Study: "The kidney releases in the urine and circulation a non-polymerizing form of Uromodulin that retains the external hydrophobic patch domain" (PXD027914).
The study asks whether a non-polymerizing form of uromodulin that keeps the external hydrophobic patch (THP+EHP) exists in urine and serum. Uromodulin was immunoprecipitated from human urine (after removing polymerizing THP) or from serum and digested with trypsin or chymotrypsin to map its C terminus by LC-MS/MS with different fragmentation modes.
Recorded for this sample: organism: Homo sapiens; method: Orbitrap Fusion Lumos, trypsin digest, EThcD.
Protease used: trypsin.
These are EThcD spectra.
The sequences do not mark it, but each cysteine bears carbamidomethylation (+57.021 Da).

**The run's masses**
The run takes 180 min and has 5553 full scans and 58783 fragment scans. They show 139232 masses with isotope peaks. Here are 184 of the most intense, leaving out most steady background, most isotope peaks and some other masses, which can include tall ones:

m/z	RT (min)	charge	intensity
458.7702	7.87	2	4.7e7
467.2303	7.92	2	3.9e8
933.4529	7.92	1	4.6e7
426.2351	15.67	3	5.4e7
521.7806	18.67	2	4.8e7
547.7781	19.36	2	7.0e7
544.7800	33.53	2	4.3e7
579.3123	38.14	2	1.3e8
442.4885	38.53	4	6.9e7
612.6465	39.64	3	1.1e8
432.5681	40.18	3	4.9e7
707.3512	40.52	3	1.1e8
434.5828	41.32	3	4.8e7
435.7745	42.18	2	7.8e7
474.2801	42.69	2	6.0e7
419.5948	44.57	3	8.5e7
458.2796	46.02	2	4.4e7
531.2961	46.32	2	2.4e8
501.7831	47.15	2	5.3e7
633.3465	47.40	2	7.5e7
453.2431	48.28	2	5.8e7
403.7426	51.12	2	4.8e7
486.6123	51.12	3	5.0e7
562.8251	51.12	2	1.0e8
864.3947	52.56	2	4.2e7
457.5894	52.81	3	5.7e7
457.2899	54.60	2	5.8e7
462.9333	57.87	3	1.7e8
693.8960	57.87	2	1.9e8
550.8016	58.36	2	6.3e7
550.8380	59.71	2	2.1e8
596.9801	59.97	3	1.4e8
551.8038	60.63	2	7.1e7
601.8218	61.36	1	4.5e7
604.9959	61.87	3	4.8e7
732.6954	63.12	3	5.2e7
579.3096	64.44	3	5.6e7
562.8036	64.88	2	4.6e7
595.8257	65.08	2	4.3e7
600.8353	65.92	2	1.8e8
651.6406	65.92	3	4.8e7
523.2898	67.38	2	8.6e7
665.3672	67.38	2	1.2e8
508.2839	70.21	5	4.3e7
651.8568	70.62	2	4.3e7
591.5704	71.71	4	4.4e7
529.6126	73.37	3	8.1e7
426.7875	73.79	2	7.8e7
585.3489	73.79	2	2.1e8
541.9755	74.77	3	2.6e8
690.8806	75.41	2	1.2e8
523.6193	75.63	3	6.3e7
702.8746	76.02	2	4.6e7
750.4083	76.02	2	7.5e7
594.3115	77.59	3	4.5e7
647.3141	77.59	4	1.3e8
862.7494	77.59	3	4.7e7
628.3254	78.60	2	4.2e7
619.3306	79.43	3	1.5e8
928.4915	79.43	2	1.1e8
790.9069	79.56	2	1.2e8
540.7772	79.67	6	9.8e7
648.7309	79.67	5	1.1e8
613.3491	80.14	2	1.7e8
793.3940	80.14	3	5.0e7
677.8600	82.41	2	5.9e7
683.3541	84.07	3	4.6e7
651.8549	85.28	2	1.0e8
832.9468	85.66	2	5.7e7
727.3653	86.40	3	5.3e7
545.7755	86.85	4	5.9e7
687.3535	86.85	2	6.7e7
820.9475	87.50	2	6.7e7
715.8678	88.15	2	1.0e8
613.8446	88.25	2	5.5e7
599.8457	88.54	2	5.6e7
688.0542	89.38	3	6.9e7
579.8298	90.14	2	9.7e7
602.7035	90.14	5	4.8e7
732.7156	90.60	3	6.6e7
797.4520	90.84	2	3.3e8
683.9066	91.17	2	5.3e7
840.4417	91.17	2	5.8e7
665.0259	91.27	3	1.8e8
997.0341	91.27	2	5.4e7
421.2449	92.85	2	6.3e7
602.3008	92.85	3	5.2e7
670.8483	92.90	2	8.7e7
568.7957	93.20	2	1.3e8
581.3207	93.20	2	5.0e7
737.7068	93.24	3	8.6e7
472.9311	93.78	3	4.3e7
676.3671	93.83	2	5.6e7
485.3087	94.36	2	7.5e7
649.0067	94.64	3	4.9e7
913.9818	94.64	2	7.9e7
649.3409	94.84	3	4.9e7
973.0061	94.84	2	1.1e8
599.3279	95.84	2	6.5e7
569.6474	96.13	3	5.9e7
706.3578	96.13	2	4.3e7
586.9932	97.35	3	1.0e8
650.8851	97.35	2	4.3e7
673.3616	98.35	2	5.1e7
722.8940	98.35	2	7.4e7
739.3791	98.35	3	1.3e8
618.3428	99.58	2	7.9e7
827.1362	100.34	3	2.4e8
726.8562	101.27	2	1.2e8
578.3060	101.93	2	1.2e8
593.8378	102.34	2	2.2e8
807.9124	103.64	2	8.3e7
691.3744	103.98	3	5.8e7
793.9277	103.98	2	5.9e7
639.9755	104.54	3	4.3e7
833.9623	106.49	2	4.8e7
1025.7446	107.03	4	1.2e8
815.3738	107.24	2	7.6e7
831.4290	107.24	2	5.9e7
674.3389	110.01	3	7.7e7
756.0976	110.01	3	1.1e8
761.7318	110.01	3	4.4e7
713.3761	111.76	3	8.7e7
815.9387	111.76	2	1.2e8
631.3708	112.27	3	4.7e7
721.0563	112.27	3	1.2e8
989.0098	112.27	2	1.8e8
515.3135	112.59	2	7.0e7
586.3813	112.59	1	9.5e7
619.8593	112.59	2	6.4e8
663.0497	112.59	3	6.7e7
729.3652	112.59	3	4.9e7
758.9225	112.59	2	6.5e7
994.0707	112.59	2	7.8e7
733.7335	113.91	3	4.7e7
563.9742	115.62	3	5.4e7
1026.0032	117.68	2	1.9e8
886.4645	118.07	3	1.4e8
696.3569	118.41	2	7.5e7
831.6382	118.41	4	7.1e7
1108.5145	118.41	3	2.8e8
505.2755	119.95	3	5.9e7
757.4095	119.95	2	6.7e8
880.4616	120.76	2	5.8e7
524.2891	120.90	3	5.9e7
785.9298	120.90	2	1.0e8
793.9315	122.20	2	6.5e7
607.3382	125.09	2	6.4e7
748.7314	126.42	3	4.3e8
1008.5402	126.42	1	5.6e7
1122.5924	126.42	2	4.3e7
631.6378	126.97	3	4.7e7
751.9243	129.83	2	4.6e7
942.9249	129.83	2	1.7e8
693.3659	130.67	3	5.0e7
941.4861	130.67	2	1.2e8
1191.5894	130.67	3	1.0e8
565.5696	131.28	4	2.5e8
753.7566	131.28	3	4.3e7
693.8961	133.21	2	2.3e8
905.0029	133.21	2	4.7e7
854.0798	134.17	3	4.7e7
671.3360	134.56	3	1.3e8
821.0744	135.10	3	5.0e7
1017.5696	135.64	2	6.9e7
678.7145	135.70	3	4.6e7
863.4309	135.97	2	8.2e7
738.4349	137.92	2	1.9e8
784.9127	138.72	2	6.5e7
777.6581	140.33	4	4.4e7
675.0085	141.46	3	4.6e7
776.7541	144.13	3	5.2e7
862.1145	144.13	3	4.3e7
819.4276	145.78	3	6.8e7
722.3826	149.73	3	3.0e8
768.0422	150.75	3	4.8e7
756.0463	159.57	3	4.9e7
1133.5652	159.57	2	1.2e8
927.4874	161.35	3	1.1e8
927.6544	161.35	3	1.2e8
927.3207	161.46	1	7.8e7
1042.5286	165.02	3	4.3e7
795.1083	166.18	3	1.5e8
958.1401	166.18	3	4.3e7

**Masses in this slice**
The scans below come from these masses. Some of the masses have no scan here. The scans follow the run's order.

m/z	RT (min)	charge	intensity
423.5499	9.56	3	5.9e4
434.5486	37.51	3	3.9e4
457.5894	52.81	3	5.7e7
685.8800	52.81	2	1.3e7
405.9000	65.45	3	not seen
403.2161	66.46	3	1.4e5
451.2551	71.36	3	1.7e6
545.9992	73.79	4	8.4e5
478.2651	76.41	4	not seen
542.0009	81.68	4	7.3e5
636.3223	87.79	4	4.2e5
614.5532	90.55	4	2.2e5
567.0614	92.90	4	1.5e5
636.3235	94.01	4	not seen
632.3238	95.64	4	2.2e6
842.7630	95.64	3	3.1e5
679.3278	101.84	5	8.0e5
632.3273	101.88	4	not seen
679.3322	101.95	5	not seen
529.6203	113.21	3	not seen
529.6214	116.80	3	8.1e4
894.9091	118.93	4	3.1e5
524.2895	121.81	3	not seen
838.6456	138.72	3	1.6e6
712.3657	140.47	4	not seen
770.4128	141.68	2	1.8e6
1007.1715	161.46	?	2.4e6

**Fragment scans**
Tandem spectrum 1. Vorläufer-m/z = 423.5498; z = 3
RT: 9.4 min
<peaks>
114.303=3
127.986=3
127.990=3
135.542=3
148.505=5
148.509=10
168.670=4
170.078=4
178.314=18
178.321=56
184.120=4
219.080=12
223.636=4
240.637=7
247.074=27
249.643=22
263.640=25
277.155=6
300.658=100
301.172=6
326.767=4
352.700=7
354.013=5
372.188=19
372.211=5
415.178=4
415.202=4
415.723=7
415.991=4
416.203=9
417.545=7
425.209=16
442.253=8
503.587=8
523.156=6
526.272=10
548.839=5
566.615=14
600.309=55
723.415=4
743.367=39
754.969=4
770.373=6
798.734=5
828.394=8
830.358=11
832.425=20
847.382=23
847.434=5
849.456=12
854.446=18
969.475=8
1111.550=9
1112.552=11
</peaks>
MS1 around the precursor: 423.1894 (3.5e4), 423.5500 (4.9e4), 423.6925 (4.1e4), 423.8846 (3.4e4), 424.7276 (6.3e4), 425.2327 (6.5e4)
Peptide candidates:
  RGNPTPVDDAAR (firm, 99%)
Peak identities: 743.367 [y_7]; 372.188 [y_7 2+]; 301.172 [z_3]; 416.203 [z_4]; 828.394 [z_8]; 526.272 [b_5]; 263.640 [b_5 2+]; 442.253 [c_4]; 854.446 [c_8]; 969.475 [c_9]; 1111.550 [c_11]; 417.545 [parent-H2O 3+]; 1112.552 [c_11 isotope]

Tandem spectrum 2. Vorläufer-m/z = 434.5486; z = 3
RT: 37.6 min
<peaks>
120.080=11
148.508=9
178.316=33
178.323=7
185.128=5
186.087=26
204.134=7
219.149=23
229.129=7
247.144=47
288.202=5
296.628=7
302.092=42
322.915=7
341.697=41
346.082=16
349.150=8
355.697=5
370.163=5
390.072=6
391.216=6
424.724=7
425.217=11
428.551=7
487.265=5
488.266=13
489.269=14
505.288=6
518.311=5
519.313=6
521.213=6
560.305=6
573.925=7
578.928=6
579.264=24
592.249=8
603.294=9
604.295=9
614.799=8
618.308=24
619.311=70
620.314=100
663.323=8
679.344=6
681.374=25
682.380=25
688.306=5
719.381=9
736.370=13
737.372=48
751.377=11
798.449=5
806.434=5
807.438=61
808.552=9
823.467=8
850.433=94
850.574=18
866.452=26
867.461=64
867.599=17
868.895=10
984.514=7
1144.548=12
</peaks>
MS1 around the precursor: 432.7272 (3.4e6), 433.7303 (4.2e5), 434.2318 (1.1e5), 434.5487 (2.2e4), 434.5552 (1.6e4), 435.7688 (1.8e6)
Peptide candidates:
  GKYTLFAEGCR (good, 90%)
Peak identities: 521.213 [y_4]; 592.249 [y_5]; 296.628 [y_5 2+]; 370.163 [y_6 2+]; 614.799 [z_10 2+]; 355.697 [b_6 2+]; 391.216 [b_7 2+]; 798.449 [c_7]; 984.514 [c_9]; 1144.548 [c_10]; 120.080 [imm(F)]

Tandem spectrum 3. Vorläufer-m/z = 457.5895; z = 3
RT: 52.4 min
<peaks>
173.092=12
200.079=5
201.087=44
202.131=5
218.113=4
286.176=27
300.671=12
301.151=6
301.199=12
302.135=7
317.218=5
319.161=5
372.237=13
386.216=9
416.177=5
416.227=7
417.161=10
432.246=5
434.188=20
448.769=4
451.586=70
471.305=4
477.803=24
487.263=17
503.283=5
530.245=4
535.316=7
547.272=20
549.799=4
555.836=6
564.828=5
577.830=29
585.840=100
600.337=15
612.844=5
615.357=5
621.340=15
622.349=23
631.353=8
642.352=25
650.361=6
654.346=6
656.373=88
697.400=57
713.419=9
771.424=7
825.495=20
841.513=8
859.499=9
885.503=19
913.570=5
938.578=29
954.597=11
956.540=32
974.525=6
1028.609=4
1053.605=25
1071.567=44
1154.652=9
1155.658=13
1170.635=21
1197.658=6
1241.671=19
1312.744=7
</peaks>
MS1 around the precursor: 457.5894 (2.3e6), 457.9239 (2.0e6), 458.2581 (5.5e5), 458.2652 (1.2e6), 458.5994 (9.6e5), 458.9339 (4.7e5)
Peptide candidates:
  AETDLKLPADVAK (firm, 99%)
Peak identities: 317.218 [y_3]; 432.246 [y_4]; 503.283 [y_5]; 600.337 [y_6]; 300.671 [y_6 2+]; 713.419 [y_7]; 841.513 [y_8]; 954.597 [y_9]; 477.803 [y_9 2+]; 535.316 [y_10 2+]; 585.840 [y_11 2+]; 650.361 [y_12 2+]; 202.131 [z_2]; 301.199 [z_3]; 416.227 [z_4]; 487.263 [z_5]; 697.400 [z_7]; 825.495 [z_8]; 938.578 [z_9]; 1053.605 [z_10]; 1154.652 [z_11]; 577.830 [z_11 2+]; 642.352 [z_12 2+]; 201.087 [b_2]; 302.135 [b_3]; 417.161 [b_4]; 530.245 [b_5]; 771.424 [b_7]; 386.216 [b_7 2+]; 218.113 [c_2]; 319.161 [c_3]; 434.188 [c_4]; 547.272 [c_5]; 885.503 [c_8]; 956.540 [c_9]; 1071.567 [c_10]; 1170.635 [c_11]; 1241.671 [c_12]; 621.340 [c_12 2+]; 1155.658 [z_11+H]; 173.092 [a_2]; 451.586 [parent-H2O 3+]

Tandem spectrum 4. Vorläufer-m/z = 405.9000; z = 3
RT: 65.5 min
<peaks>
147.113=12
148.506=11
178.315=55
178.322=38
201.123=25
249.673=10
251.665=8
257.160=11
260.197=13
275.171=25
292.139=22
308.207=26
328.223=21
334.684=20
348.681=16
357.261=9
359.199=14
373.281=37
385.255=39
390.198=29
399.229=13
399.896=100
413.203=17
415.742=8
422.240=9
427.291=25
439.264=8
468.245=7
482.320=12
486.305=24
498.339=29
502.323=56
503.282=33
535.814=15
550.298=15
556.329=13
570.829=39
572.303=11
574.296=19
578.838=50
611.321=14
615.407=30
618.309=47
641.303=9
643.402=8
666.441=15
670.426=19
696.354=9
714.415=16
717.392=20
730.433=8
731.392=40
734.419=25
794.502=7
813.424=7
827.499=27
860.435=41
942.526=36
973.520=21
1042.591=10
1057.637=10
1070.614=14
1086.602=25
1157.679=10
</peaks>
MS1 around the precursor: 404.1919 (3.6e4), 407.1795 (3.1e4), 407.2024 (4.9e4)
Peptide candidates:
  EGLSDVLEILK (tentative, 55%)
  EGLSDLVEILK (speculative, 20%)
Peak identities (best match): 147.113 [y_1]; 260.197 [y_2]; 373.281 [y_3]; 502.323 [y_4]; 251.665 [y_4 2+]; 615.407 [y_5]; 308.207 [y_5 2+]; 357.261 [z_3]; 486.305 [z_4]; 1070.614 [z_10]; 535.814 [z_10 2+]; 618.309 [c_6]; 731.392 [c_7]; 860.435 [c_8]; 973.520 [c_9]; 1086.602 [c_10]; 696.354 [b_7-H2O]; 399.896 [parent-H2O 3+]

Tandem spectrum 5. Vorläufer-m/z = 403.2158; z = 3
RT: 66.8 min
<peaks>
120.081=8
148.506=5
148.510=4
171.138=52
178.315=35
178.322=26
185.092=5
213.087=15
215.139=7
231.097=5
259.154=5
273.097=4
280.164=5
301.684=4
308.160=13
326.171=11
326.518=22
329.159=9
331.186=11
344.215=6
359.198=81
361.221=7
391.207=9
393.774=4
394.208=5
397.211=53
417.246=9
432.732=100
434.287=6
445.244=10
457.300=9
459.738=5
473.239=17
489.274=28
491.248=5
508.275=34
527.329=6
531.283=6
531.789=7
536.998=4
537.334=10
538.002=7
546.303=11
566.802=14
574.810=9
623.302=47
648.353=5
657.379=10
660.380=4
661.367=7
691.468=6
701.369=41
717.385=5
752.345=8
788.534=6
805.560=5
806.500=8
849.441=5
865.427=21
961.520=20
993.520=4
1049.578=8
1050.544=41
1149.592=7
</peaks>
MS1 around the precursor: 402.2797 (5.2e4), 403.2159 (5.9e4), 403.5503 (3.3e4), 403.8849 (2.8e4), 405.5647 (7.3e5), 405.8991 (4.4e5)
Peptide candidates:
  ETLFDEIKGR (firm, 99%)
Peak identities: 301.684 [y_5 2+]; 717.385 [y_6]; 359.198 [y_6 2+]; 432.732 [y_7 2+]; 489.274 [y_8 2+]; 326.518 [y_8 3+]; 344.215 [z_3]; 457.300 [z_4]; 701.369 [z_6]; 961.520 [z_8]; 531.789 [z_9 2+]; 231.097 [b_2]; 491.248 [b_4]; 508.275 [c_4]; 623.302 [c_5]; 752.345 [c_6]; 865.427 [c_7]; 993.520 [c_8]; 1050.544 [c_9]; 531.283 [y_9-NH3 2+]; 849.441 [z_7+H]; 213.087 [b_2-H2O]; 326.171 [b_3-H2O]; 473.239 [b_4-H2O]; 397.211 [parent-H2O 3+]; 215.139 [int(TL)]; 120.081 [imm(F)]

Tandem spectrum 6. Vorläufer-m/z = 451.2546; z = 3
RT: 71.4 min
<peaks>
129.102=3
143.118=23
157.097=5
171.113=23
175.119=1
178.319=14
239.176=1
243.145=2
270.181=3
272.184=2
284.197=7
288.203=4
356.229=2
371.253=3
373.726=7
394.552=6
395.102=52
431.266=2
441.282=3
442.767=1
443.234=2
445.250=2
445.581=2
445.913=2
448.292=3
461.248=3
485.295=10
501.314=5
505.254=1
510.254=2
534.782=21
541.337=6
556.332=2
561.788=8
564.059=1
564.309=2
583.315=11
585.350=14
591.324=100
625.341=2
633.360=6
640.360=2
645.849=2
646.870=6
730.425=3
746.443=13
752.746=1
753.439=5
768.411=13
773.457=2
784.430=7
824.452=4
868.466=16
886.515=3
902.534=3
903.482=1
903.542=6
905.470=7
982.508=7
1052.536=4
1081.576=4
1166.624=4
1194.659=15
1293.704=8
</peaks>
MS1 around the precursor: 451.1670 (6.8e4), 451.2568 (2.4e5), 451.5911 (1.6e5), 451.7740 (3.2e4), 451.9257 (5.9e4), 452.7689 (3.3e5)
Peptide candidates:
  GILFHAPDNVIR (firm, 99%)
Peak identities: 175.119 [y_1]; 288.203 [y_2]; 501.314 [y_4]; 784.430 [y_7]; 461.248 [y_8 2+]; 534.782 [y_9 2+]; 591.324 [y_10 2+]; 394.552 [y_10 3+]; 272.184 [z_2]; 371.253 [z_3]; 485.295 [z_4]; 768.411 [z_7]; 905.470 [z_8]; 1052.536 [z_9]; 583.315 [z_10 2+]; 171.113 [b_2]; 284.197 [b_3]; 431.266 [b_4]; 448.292 [c_4]; 585.350 [c_5]; 753.439 [c_7]; 868.466 [c_8]; 982.508 [c_9]; 1081.576 [c_10]; 1194.659 [c_11]; 903.482 [y_8-H2O]; 1166.624 [z_10+H]; 143.118 [a_2]; 445.250 [parent-H2O 3+]; 445.581 [parent-NH3 3+]; 445.913 [parent-NH3 3+ isotope]

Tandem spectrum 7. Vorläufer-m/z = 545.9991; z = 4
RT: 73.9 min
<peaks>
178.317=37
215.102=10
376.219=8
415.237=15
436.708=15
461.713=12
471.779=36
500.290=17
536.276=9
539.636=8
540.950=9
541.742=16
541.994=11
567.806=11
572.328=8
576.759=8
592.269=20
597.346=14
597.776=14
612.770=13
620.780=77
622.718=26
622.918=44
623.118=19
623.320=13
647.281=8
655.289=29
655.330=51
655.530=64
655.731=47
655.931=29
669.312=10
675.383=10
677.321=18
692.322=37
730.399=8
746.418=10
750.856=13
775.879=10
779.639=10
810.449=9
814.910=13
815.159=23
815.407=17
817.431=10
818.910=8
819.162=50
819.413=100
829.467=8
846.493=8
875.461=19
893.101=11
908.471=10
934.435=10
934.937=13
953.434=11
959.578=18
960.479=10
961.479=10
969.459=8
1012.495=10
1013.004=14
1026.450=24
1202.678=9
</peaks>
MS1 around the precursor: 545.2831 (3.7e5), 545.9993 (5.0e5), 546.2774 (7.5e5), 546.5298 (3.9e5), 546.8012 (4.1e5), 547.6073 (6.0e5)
Peptide candidates:
  CHYLANIDGSEFHELTM[Oxidation]K (tentative, 60%)
Peak identities: 597.776 [y_10 2+]; 655.289 [y_11 2+]; 647.281 [z_11 2+]; 934.435 [z_16 2+]; 436.708 [b_7 2+]; 1026.450 [c_17 2+]; 541.742 [parent-NH3 4+]; 541.994 [parent-NH3 4+ isotope]; 934.937 [z_16 2+ isotope]

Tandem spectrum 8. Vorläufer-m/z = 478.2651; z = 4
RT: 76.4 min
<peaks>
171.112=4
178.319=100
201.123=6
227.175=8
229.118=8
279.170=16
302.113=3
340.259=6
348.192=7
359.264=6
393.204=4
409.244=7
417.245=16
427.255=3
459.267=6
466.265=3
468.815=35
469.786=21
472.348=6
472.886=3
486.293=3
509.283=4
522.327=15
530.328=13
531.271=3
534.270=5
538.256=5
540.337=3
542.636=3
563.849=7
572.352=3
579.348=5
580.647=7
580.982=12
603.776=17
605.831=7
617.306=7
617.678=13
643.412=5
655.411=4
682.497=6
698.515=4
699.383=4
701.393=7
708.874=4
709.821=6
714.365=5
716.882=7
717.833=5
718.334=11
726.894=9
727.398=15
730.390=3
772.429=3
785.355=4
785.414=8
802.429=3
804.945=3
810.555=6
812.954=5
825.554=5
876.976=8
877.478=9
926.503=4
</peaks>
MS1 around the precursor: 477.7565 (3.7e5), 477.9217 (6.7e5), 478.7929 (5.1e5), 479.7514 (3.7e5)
Peptide candidates:
  AVDRLEAIIKDDPDIAR (firm, 99%)
Peak identities: 348.192 [y_9 3+]; 812.954 [y_14 2+]; 580.647 [y_15 3+]; 785.355 [z_7]; 605.831 [z_11 2+]; 726.894 [z_13 2+]; 804.945 [z_14 2+]; 171.112 [b_2]; 459.267 [c_4]; 572.352 [c_5]; 701.393 [c_6]; 772.429 [c_7]; 563.849 [c_10 2+]; 727.398 [c_13 2+]; 876.976 [c_16 2+]; 580.982 [y_15 3+ isotope]; 877.478 [c_16 2+ isotope]

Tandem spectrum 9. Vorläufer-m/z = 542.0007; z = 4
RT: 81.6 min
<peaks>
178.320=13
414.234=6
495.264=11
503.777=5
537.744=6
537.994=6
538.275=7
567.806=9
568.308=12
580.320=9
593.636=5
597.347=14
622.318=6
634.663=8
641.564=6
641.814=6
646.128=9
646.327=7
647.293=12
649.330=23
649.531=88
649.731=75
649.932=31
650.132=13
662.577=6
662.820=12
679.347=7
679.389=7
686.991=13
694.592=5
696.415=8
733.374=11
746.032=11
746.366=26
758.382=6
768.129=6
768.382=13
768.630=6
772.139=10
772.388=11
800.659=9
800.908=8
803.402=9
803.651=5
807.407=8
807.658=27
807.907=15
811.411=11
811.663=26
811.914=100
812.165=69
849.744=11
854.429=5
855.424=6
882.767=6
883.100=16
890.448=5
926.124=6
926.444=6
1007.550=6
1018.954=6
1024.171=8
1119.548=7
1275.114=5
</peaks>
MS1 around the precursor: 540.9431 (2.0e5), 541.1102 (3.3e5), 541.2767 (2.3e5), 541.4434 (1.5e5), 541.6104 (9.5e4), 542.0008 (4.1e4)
Peptide candidates:
  CHYLANIDGSEFHELTMK (tentative, 60%)
Peak identities: 758.382 [y_6]; 647.293 [y_11 2+]; 926.444 [z_16 2+]; 890.448 [z_7+H]; 537.744 [parent-NH3 4+]; 537.994 [parent-NH3 4+ isotope]

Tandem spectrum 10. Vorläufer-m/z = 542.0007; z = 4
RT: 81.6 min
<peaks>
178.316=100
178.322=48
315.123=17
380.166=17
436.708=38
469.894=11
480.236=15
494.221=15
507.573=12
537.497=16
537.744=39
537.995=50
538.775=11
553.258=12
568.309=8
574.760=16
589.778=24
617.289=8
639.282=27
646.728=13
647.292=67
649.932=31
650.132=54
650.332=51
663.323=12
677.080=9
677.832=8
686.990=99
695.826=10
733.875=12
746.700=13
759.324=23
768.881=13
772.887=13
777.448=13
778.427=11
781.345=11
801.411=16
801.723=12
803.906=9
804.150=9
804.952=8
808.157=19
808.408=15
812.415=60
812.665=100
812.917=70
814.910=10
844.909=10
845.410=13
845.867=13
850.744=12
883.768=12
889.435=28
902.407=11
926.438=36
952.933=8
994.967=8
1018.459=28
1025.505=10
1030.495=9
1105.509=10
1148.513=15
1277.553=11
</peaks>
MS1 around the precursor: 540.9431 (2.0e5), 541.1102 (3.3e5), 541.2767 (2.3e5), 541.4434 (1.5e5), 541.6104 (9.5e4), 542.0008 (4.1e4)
Peptide candidates:
  CHYLANIDGSEFHELTMK (firm, 99%)
Peak identities: 589.778 [y_10 2+]; 647.292 [y_11 2+]; 507.573 [y_13 3+]; 1105.509 [z_9]; 553.258 [z_9 2+]; 695.826 [z_12 2+]; 844.909 [z_15 2+]; 926.438 [z_16 2+]; 994.967 [z_17 2+]; 759.324 [b_6]; 380.166 [b_6 2+]; 436.708 [b_7 2+]; 494.221 [b_8 2+]; 315.123 [c_2]; 889.435 [c_7]; 1148.513 [c_10]; 574.760 [c_10 2+]; 1277.553 [c_11]; 639.282 [c_11 2+]; 781.345 [c_13 2+]; 845.867 [c_14 2+]; 902.407 [c_15 2+]; 952.933 [c_16 2+]; 537.497 [parent-H2O 4+]; 537.744 [parent-NH3 4+]; 537.995 [parent-NH3 4+ isotope]; 845.410 [z_15 2+ isotope]

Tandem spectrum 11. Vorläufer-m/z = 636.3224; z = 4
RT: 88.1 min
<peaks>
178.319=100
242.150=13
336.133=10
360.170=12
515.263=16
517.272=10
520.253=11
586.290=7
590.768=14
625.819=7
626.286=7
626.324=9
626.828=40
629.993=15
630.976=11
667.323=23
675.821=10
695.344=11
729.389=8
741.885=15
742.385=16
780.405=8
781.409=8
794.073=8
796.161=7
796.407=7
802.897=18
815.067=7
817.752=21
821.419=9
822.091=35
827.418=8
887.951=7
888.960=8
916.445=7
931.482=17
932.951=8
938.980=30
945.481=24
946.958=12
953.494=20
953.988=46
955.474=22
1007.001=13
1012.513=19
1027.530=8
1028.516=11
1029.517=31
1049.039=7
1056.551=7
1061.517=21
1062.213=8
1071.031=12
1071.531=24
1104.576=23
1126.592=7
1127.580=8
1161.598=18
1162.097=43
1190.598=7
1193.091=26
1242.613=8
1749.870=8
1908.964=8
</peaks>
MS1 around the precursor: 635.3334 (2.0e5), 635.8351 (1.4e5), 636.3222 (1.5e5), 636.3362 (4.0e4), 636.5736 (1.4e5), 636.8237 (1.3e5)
Peptide candidates:
  M[Oxidation]GNLAFLGSHSVNGVSGLHTQLMR (firm, 99%)
Peak identities: 741.885 [z_14 2+]; 938.980 [z_18 2+]; 626.324 [z_18 3+]; 1012.513 [z_19 2+]; 1104.576 [z_21 2+]; 1161.598 [z_22 2+]; 336.133 [c_3]; 520.253 [c_5]; 667.323 [c_6]; 780.405 [c_7]; 1061.517 [c_10]; 802.897 [c_16 2+]; 887.951 [c_18 2+]; 1007.001 [c_20 2+]; 1071.031 [c_21 2+]; 1127.580 [c_22 2+]; 1193.091 [c_23 2+]; 1027.530 [z_9+H]; 742.385 [z_14 2+ isotope]; 781.409 [c_7 isotope]; 1071.531 [c_21 2+ isotope]; 1162.097 [z_22 2+ isotope]

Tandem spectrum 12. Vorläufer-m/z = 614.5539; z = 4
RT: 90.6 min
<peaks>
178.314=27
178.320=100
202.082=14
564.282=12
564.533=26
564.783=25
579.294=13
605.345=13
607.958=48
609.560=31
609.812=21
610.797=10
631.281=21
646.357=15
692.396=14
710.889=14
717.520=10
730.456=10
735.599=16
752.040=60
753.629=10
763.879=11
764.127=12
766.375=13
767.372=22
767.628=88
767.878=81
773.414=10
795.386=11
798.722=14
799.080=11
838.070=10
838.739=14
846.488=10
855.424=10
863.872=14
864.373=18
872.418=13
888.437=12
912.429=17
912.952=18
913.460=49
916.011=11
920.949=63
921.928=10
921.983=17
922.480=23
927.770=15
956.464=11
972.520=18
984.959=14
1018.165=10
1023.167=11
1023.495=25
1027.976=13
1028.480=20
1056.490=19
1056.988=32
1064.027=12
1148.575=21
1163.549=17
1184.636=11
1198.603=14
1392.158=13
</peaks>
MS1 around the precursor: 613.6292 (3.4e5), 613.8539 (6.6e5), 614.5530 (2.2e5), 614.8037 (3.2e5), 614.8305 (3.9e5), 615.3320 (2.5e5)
Peptide candidates:
  SNPWEDFSGQFNKGDKISGTIK (good, 90%)
Peak identities: 752.040 [y_20 3+]; 564.282 [y_20 4+]; 730.456 [z_7]; 646.357 [z_12 2+]; 913.460 [z_17 2+]; 202.082 [b_2]; 631.281 [c_5]; 863.872 [c_15 2+]; 1027.976 [c_18 2+]; 1056.490 [c_19 2+]; 1163.549 [c_21 2+]; 912.952 [y_17-NH3 2+]; 846.488 [z_8+H]; 564.533 [y_20 4+ isotope]; 564.783 [y_20 4+ 2nd isotope]; 864.373 [c_15 2+ isotope]; 1028.480 [c_18 2+ isotope]; 1056.988 [c_19 2+ isotope]

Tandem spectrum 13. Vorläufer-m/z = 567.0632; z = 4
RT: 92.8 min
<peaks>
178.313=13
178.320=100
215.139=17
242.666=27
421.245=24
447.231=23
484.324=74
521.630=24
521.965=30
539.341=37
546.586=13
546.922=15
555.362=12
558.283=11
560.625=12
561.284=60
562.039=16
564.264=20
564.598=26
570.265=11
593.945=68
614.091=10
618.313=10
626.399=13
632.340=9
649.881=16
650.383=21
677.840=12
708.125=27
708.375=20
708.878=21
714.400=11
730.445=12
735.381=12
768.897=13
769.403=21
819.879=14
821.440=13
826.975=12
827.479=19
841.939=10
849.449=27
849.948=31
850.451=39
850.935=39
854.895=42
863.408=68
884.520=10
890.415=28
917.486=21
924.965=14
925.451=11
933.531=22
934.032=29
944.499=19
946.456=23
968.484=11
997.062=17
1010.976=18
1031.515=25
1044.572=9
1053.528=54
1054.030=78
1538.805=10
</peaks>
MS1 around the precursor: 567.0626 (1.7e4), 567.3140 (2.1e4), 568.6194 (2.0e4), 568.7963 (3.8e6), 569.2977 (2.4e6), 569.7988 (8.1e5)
Peptide candidates:
  YGYNVKPENVIGVSTLLKDR (good, 90%)
Peak identities: 884.520 [y_16 2+]; 649.881 [z_12 2+]; 714.400 [z_13 2+]; 826.975 [z_15 2+]; 933.531 [z_17 2+]; 968.484 [c_8]; 769.403 [c_14 2+]; 997.062 [c_18 2+]; 626.399 [y_5-H2O]; 730.445 [z_6+H]; 708.375 [b_13-H2O 2+]; 650.383 [z_12 2+ isotope]; 708.878 [b_13-H2O 2+ isotope]; 827.479 [z_15 2+ isotope]; 934.032 [z_17 2+ isotope]

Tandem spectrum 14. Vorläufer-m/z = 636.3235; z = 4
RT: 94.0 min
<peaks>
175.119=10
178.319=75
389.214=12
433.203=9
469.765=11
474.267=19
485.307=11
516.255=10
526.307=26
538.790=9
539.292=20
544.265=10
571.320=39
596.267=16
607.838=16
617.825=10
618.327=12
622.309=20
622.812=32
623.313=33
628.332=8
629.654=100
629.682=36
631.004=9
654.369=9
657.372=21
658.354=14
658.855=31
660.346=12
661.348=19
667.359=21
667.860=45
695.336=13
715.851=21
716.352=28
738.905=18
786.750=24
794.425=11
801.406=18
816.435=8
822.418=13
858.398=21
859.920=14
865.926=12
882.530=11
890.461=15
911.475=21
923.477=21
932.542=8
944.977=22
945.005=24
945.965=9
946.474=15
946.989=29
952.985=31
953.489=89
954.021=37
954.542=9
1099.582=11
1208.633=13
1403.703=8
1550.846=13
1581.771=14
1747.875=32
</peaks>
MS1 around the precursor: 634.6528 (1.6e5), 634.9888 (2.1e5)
Peptide candidates:
  M[Oxidation]GNLAFLGSHSVNGVSGLHTQLMR (tentative, 45%)
  MGNLAFLGSHSVNGVSGLHTQLM[Oxidation]R (speculative, 15%)
Peak identities (best match): 175.119 [y_1]; 571.320 [y_10 2+]; 890.461 [y_17 2+]; 946.989 [y_18 2+]

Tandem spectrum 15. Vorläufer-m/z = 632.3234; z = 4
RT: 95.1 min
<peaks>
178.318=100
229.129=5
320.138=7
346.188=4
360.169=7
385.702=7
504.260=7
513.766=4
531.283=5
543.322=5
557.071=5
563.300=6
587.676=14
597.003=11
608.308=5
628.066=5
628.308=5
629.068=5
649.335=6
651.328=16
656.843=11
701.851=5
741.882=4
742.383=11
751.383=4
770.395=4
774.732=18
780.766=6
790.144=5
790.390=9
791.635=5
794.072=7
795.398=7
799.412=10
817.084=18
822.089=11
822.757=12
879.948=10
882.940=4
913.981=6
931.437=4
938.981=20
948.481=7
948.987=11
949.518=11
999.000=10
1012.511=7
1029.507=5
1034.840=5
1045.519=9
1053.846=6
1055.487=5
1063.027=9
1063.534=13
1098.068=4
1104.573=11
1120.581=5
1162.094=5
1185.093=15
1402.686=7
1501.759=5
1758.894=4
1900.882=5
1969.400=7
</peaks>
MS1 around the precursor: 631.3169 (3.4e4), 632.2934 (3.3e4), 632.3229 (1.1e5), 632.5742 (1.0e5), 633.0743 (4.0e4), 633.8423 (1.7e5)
Relative to scan 11, the neutral mass is about 16.00 Da lighter. Shared peaks include that scan's z_14 2+, z_18 2+, z_19 2+ and z_21 2+. Shifted by that mass, divided by the ion's charge: that scan's c_3 to 320.138, c_5 to 504.260, c_6 to 651.328, c_10 to 1045.519, c_18 2+ to 879.948.
Peptide candidates:
  MGNLAFLGSHSVNGVSGLHTQLMR (firm, 99%)
Peak identities: 656.843 [y_12 2+]; 531.283 [z_4]; 513.766 [z_9 2+]; 563.300 [z_10 2+]; 741.882 [z_14 2+]; 938.981 [z_18 2+]; 1012.511 [z_19 2+]; 1104.573 [z_21 2+]; 774.732 [z_22 3+]; 320.138 [c_3]; 504.260 [c_5]; 651.328 [c_6]; 1045.519 [c_10]; 1402.686 [c_14]; 701.851 [c_14 2+]; 1501.759 [c_15]; 751.383 [c_15 2+]; 1758.894 [c_18]; 879.948 [c_18 2+]; 948.481 [c_19 2+]; 999.000 [c_20 2+]; 1063.027 [c_21 2+]; 1185.093 [c_23 2+]; 790.390 [c_23 3+]; 770.395 [z_6+H]; 628.066 [parent-NH3 4+]; 948.987 [c_19 2+ isotope]; 1063.534 [c_21 2+ isotope]

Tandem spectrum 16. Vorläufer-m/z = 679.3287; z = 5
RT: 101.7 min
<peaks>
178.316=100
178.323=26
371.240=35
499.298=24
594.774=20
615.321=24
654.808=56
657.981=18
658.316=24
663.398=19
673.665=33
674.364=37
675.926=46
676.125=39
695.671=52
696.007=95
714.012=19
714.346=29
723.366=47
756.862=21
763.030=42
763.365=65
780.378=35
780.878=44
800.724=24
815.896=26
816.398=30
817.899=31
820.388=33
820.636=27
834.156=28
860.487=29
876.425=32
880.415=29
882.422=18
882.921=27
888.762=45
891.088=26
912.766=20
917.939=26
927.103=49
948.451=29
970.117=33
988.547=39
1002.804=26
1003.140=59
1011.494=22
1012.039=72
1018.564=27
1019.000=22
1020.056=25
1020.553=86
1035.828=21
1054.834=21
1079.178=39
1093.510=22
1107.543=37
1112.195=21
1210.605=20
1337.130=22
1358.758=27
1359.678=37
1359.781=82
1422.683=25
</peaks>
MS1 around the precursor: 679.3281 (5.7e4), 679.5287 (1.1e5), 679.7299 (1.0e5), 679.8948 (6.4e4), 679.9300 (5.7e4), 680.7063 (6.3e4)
Peptide candidates:
  VDGVYTADPFKDPHAEKFDHLTYDEVLDR (firm, 99%)
Peak identities: 695.671 [y_17 3+]; 615.321 [z_5]; 1107.543 [z_9]; 817.899 [z_13 2+]; 882.422 [z_14 2+]; 917.939 [z_15 2+]; 657.981 [z_16 3+]; 820.388 [z_20 3+]; 891.088 [z_22 3+]; 948.451 [z_24 3+]; 1002.804 [z_25 3+]; 1035.828 [z_26 3+]; 1054.834 [z_27 3+]; 654.808 [b_12 2+]; 723.366 [c_7]; 1210.605 [c_11]; 1422.683 [c_13]; 780.378 [c_14 2+]; 815.896 [c_15 2+]; 880.415 [c_16 2+]; 763.030 [c_20 3+]; 800.724 [c_21 3+]; 888.762 [c_23 3+]; 927.103 [c_24 3+]; 970.117 [c_25 3+]; 1003.140 [c_26 3+]; 1079.178 [c_28 3+]; 675.926 [parent-NH3 5+]; 658.316 [z_16 3+ isotope]; 676.125 [parent-NH3 5+ isotope]; 696.007 [y_17 3+ isotope]; 763.365 [c_20 3+ isotope]; 780.878 [c_14 2+ isotope]; 816.398 [c_15 2+ isotope]; 882.921 [z_14 2+ isotope]

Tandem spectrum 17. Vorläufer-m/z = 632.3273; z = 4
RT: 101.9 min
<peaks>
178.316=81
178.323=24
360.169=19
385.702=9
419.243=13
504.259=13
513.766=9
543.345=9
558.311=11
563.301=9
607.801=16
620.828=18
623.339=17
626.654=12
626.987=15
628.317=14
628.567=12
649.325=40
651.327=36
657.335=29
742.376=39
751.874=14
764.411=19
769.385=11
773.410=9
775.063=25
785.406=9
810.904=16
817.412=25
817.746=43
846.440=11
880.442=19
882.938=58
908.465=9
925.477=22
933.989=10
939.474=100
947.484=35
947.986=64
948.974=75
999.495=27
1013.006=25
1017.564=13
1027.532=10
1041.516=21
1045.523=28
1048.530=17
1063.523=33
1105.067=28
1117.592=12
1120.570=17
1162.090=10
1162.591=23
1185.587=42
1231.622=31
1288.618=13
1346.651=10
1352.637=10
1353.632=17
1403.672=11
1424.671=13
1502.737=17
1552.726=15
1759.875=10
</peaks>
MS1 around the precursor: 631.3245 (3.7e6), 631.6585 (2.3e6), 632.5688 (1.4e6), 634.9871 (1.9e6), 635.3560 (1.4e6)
Same precursor as scan 15, but 7 min later. The peaks in common include scan 15's c_5, c_6, c_10, z_9 2+ and z_10 2+.
Peptide candidates:
  MGNLAFLGSHSVNGVSGLHTQLMR (good, 90%)
Peak identities: 419.243 [y_3]; 785.406 [y_6]; 769.385 [z_6]; 513.766 [z_9 2+]; 563.301 [z_10 2+]; 607.801 [b_12 2+]; 504.259 [c_5]; 651.327 [c_6]; 764.411 [c_7]; 908.465 [c_9]; 1045.523 [c_10]; 1231.622 [c_12]; 1027.532 [z_9+H]

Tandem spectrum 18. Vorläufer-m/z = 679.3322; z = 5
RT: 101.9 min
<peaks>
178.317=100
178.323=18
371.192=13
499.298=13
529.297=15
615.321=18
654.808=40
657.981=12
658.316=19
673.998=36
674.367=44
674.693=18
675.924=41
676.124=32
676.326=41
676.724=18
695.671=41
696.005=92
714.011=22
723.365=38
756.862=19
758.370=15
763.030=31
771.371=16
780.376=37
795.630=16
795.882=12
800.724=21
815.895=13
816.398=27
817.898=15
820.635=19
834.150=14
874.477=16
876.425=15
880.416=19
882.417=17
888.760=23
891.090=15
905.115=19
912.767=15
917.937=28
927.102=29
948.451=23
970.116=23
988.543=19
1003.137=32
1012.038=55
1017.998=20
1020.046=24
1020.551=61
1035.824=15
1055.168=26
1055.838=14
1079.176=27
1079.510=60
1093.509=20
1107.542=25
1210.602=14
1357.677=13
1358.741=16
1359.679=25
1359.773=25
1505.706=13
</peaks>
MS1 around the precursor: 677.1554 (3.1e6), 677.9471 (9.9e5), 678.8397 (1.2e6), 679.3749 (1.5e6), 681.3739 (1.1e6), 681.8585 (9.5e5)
The same precursor as scan 16 and at about the same time. Recurring here: that scan's z_9, z_13 2+, z_14 2+, z_15 2+, z_16 3+, z_22 3+, z_24 3+ and z_26 3+.
Peptide candidates:
  VDGVYTADPFKDPHAEKFDHLTYDEVLDR (good, 90%)
Peak identities: 695.671 [y_17 3+]; 615.321 [z_5]; 1107.542 [z_9]; 817.898 [z_13 2+]; 882.417 [z_14 2+]; 917.937 [z_15 2+]; 657.981 [z_16 3+]; 771.371 [z_19 3+]; 891.090 [z_22 3+]; 948.451 [z_24 3+]; 1035.824 [z_26 3+]; 371.192 [b_4]; 654.808 [b_12 2+]; 723.365 [c_7]; 1210.602 [c_11]; 780.376 [c_14 2+]; 815.895 [c_15 2+]; 880.416 [c_16 2+]; 1017.998 [c_18 2+]; 763.030 [c_20 3+]; 800.724 [c_21 3+]; 888.760 [c_23 3+]; 927.102 [c_24 3+]; 970.116 [c_25 3+]; 1003.137 [c_26 3+]; 1079.176 [c_28 3+]; 675.924 [parent-NH3 5+]; 658.316 [z_16 3+ isotope]; 676.124 [parent-NH3 5+ isotope]; 676.326 [parent-NH3 5+ 2nd isotope]; 696.005 [y_17 3+ isotope]; 1079.510 [c_28 3+ isotope]

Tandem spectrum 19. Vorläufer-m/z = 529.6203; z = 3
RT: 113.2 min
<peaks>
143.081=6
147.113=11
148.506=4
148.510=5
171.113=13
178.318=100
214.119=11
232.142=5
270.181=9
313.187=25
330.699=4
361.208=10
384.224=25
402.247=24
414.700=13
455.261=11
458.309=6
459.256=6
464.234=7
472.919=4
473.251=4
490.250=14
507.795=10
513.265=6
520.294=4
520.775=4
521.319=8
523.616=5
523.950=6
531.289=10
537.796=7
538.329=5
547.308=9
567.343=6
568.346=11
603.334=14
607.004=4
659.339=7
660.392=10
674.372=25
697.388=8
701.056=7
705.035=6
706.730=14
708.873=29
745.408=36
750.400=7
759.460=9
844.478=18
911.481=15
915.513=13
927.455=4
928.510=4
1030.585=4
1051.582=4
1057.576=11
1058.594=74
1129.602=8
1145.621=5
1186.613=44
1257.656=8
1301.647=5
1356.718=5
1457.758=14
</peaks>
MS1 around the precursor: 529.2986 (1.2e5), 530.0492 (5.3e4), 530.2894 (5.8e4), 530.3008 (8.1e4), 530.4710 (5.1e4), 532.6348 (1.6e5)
Peptide candidates:
  AVVDGAPAM[Oxidation]VLEAVTK (firm, 99%)
Peak identities: 147.113 [y_1]; 547.308 [y_5]; 660.392 [y_6]; 330.699 [y_6 2+]; 759.460 [y_7]; 537.796 [y_10 2+]; 1145.621 [y_11]; 659.339 [y_13 2+]; 708.873 [y_14 2+]; 472.919 [y_14 3+]; 232.142 [z_2]; 402.247 [z_4]; 531.289 [z_5]; 1129.602 [z_11]; 1301.647 [z_13]; 750.400 [z_15 2+]; 171.113 [b_2]; 270.181 [b_3]; 513.265 [b_6]; 927.455 [b_10]; 459.256 [c_5]; 1057.576 [c_11]; 1186.613 [c_12]; 1257.656 [c_13]; 1356.718 [c_14]; 1457.758 [c_15]; 523.616 [parent-H2O 3+]; 473.251 [y_14 3+ isotope]; 523.950 [parent-H2O 3+ isotope]

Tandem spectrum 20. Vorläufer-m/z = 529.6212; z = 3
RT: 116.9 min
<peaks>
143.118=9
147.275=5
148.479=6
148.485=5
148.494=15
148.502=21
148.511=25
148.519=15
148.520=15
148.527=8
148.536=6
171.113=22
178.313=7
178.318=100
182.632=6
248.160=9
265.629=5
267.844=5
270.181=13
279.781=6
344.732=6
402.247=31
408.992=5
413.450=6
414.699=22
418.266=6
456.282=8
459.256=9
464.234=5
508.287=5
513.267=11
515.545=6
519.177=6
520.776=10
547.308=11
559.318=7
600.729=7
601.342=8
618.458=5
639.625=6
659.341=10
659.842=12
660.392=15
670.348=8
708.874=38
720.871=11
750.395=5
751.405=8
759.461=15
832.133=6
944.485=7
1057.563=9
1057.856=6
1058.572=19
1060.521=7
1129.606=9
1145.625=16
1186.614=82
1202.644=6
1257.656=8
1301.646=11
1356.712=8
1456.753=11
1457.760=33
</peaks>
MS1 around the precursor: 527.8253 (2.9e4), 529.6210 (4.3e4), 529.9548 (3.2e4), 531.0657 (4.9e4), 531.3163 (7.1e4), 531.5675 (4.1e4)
Same precursor as scan 19, but 4 min later. Recurring here: that scan's y_7, y_11, y_13 2+, y_14 2+, z_4, z_11, z_13 and z_15 2+.
Peptide candidates:
  AVVDGAPAM[Oxidation]VLEAVTK (firm, 99%)
Peak identities: 248.160 [y_2]; 418.266 [y_4]; 547.308 [y_5]; 660.392 [y_6]; 759.461 [y_7]; 1145.625 [y_11]; 1202.644 [y_12]; 659.341 [y_13 2+]; 708.874 [y_14 2+]; 402.247 [z_4]; 1058.572 [z_10]; 1129.606 [z_11]; 1301.646 [z_13]; 750.395 [z_15 2+]; 171.113 [b_2]; 270.181 [b_3]; 513.267 [b_6]; 459.256 [c_5]; 944.485 [c_10]; 1057.563 [c_11]; 1186.614 [c_12]; 1257.656 [c_13]; 1356.712 [c_14]; 1457.760 [c_15]; 1456.753 [c_15-H]; 143.118 [a_2]; 508.287 [parent-CH4SO 3+]; 659.842 [y_13 2+ isotope]

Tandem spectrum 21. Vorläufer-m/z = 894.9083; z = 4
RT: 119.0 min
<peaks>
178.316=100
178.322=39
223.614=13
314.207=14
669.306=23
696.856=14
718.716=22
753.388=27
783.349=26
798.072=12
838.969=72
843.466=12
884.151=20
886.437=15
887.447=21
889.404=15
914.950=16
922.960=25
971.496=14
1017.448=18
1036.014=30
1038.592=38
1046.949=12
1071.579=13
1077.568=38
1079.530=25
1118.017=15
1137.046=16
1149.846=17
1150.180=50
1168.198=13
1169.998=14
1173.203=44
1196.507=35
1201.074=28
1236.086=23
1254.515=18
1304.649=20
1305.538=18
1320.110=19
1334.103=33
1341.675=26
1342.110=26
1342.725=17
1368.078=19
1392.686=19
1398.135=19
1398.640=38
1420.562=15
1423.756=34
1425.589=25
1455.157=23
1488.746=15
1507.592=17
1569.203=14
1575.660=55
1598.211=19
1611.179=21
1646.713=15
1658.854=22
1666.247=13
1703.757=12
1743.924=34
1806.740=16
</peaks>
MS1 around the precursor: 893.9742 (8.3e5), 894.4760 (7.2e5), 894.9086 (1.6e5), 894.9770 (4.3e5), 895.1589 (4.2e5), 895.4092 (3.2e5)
Peptide candidates:
  TQHGNNNAYCQDSEIGWVNWDLDDDGKALLK (firm, 99%)
Peak identities: 922.960 [y_16 2+]; 843.466 [z_8]; 1071.579 [z_10]; 886.437 [z_15 2+]; 914.950 [z_16 2+]; 971.496 [z_17 2+]; 1036.014 [z_18 2+]; 1079.530 [z_19 2+]; 1137.046 [z_20 2+]; 1201.074 [z_21 2+]; 1398.135 [z_24 2+]; 1455.157 [z_25 2+]; 1569.203 [z_27 2+]; 1666.247 [z_29 2+]; 669.306 [c_6]; 783.349 [c_7]; 1017.448 [c_9]; 1305.538 [c_11]; 1420.562 [c_12]; 1507.592 [c_13]; 1806.740 [c_16]; 1196.507 [c_20 2+]; 1368.078 [c_23 2+]; 1425.589 [c_24 2+]; 1575.660 [c_27 2+]; 1611.179 [c_28 2+]; 1149.846 [c_30 3+]; 1150.180 [c_30 3+ isotope]; 1398.640 [z_24 2+ isotope]

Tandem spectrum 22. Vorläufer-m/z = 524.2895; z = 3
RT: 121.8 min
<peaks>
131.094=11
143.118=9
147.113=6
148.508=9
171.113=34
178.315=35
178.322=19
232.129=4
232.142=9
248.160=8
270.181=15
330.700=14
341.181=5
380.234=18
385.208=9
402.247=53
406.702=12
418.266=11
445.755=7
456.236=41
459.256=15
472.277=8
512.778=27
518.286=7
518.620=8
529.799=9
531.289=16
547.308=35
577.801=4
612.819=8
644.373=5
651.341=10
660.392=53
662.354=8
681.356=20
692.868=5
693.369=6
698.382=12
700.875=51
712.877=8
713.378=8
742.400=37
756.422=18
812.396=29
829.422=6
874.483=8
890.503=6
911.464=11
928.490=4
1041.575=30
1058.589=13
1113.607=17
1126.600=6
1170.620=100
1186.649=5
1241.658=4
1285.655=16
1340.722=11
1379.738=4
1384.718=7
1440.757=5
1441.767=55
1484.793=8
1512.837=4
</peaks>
Against scan 19, this peptide measures about 15.99 Da lighter. Recurring here: that scan's c_5, y_1, y_5, y_6, y_6 2+, z_2, z_4 and z_5. Shifted by that mass: scan 19's b_10 to 911.464, c_11 to 1041.575, c_12 to 1170.620, c_13 to 1241.658, c_14 to 1340.722.
Peptide candidates:
  AVVDGAPAMVLEAVTK (firm, 99%)
Peak identities: 147.113 [y_1]; 248.160 [y_2]; 418.266 [y_4]; 547.308 [y_5]; 660.392 [y_6]; 330.700 [y_6 2+]; 380.234 [y_7 2+]; 890.503 [y_8]; 445.755 [y_8 2+]; 1058.589 [y_10]; 529.799 [y_10 2+]; 1186.649 [y_12]; 651.341 [y_13 2+]; 700.875 [y_14 2+]; 131.094 [z_1]; 232.142 [z_2]; 402.247 [z_4]; 531.289 [z_5]; 644.373 [z_6]; 874.483 [z_8]; 1113.607 [z_11]; 1285.655 [z_13]; 1384.718 [z_14]; 692.868 [z_14 2+]; 742.400 [z_15 2+]; 171.113 [b_2]; 270.181 [b_3]; 385.208 [b_4]; 681.356 [b_8]; 812.396 [b_9]; 911.464 [b_10]; 459.256 [c_5]; 698.382 [c_8]; 829.422 [c_9]; 928.490 [c_10]; 1041.575 [c_11]; 1170.620 [c_12]; 1241.658 [c_13]; 1340.722 [c_14]; 1441.767 [c_15]; 1484.793 [z_15+H]; 1440.757 [c_15-H]; 143.118 [a_2]; 518.286 [parent-H2O 3+]; 518.620 [parent-H2O 3+ isotope]; 693.369 [z_14 2+ isotope]

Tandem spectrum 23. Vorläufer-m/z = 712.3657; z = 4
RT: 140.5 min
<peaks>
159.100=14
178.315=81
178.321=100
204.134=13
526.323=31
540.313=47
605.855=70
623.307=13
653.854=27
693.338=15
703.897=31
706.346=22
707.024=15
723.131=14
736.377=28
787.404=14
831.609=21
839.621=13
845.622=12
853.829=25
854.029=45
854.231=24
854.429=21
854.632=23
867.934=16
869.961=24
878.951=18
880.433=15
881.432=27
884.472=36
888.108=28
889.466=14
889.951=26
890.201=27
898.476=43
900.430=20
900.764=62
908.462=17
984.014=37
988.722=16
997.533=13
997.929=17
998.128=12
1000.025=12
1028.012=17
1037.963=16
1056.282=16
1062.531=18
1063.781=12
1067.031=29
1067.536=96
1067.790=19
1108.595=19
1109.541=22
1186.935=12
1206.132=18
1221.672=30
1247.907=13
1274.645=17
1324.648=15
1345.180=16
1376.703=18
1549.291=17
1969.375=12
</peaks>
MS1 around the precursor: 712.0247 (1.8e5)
Peptide candidates:
  AIDGEQAFEILATKPHLDLMVTDYR (good, 90%)
Peak identities: 888.108 [y_23 3+]; 159.100 [z_1]; 881.432 [z_7]; 1109.541 [z_9]; 736.377 [z_12 2+]; 1000.025 [z_17 2+]; 1376.703 [c_13]; 869.961 [c_16 2+]; 984.014 [c_18 2+]; 1206.132 [c_22 2+]; 1345.180 [c_24 2+]; 1274.645 [c_12-H]

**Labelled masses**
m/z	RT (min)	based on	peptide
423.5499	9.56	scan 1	RGNPTPVDDAAR
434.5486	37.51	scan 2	GKYTLFAEGCR
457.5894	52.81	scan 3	AETDLKLPADVAK
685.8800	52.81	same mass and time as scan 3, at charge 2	AETDLKLPADVAK
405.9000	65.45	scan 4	EGLSDVLEILK (uncertain)
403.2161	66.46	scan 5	ETLFDEIKGR
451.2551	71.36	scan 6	GILFHAPDNVIR
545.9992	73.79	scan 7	CHYLANIDGSEFHELTM[Oxidation]K (uncertain)
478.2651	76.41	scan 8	AVDRLEAIIKDDPDIAR
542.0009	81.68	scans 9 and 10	CHYLANIDGSEFHELTMK
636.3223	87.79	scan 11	M[Oxidation]GNLAFLGSHSVNGVSGLHTQLMR
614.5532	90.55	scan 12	SNPWEDFSGQFNKGDKISGTIK
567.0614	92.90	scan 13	YGYNVKPENVIGVSTLLKDR
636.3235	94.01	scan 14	M[Oxidation]GNLAFLGSHSVNGVSGLHTQLMR (only a guess)
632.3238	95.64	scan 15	MGNLAFLGSHSVNGVSGLHTQLMR
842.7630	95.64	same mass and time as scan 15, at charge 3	MGNLAFLGSHSVNGVSGLHTQLMR
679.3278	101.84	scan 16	VDGVYTADPFKDPHAEKFDHLTYDEVLDR
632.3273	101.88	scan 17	MGNLAFLGSHSVNGVSGLHTQLMR
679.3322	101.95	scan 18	VDGVYTADPFKDPHAEKFDHLTYDEVLDR
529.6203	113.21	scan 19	AVVDGAPAM[Oxidation]VLEAVTK
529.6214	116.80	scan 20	AVVDGAPAM[Oxidation]VLEAVTK
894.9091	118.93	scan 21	TQHGNNNAYCQDSEIGWVNWDLDDDGKALLK
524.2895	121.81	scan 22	AVVDGAPAMVLEAVTK
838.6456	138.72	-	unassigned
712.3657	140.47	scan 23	AIDGEQAFEILATKPHLDLMVTDYR
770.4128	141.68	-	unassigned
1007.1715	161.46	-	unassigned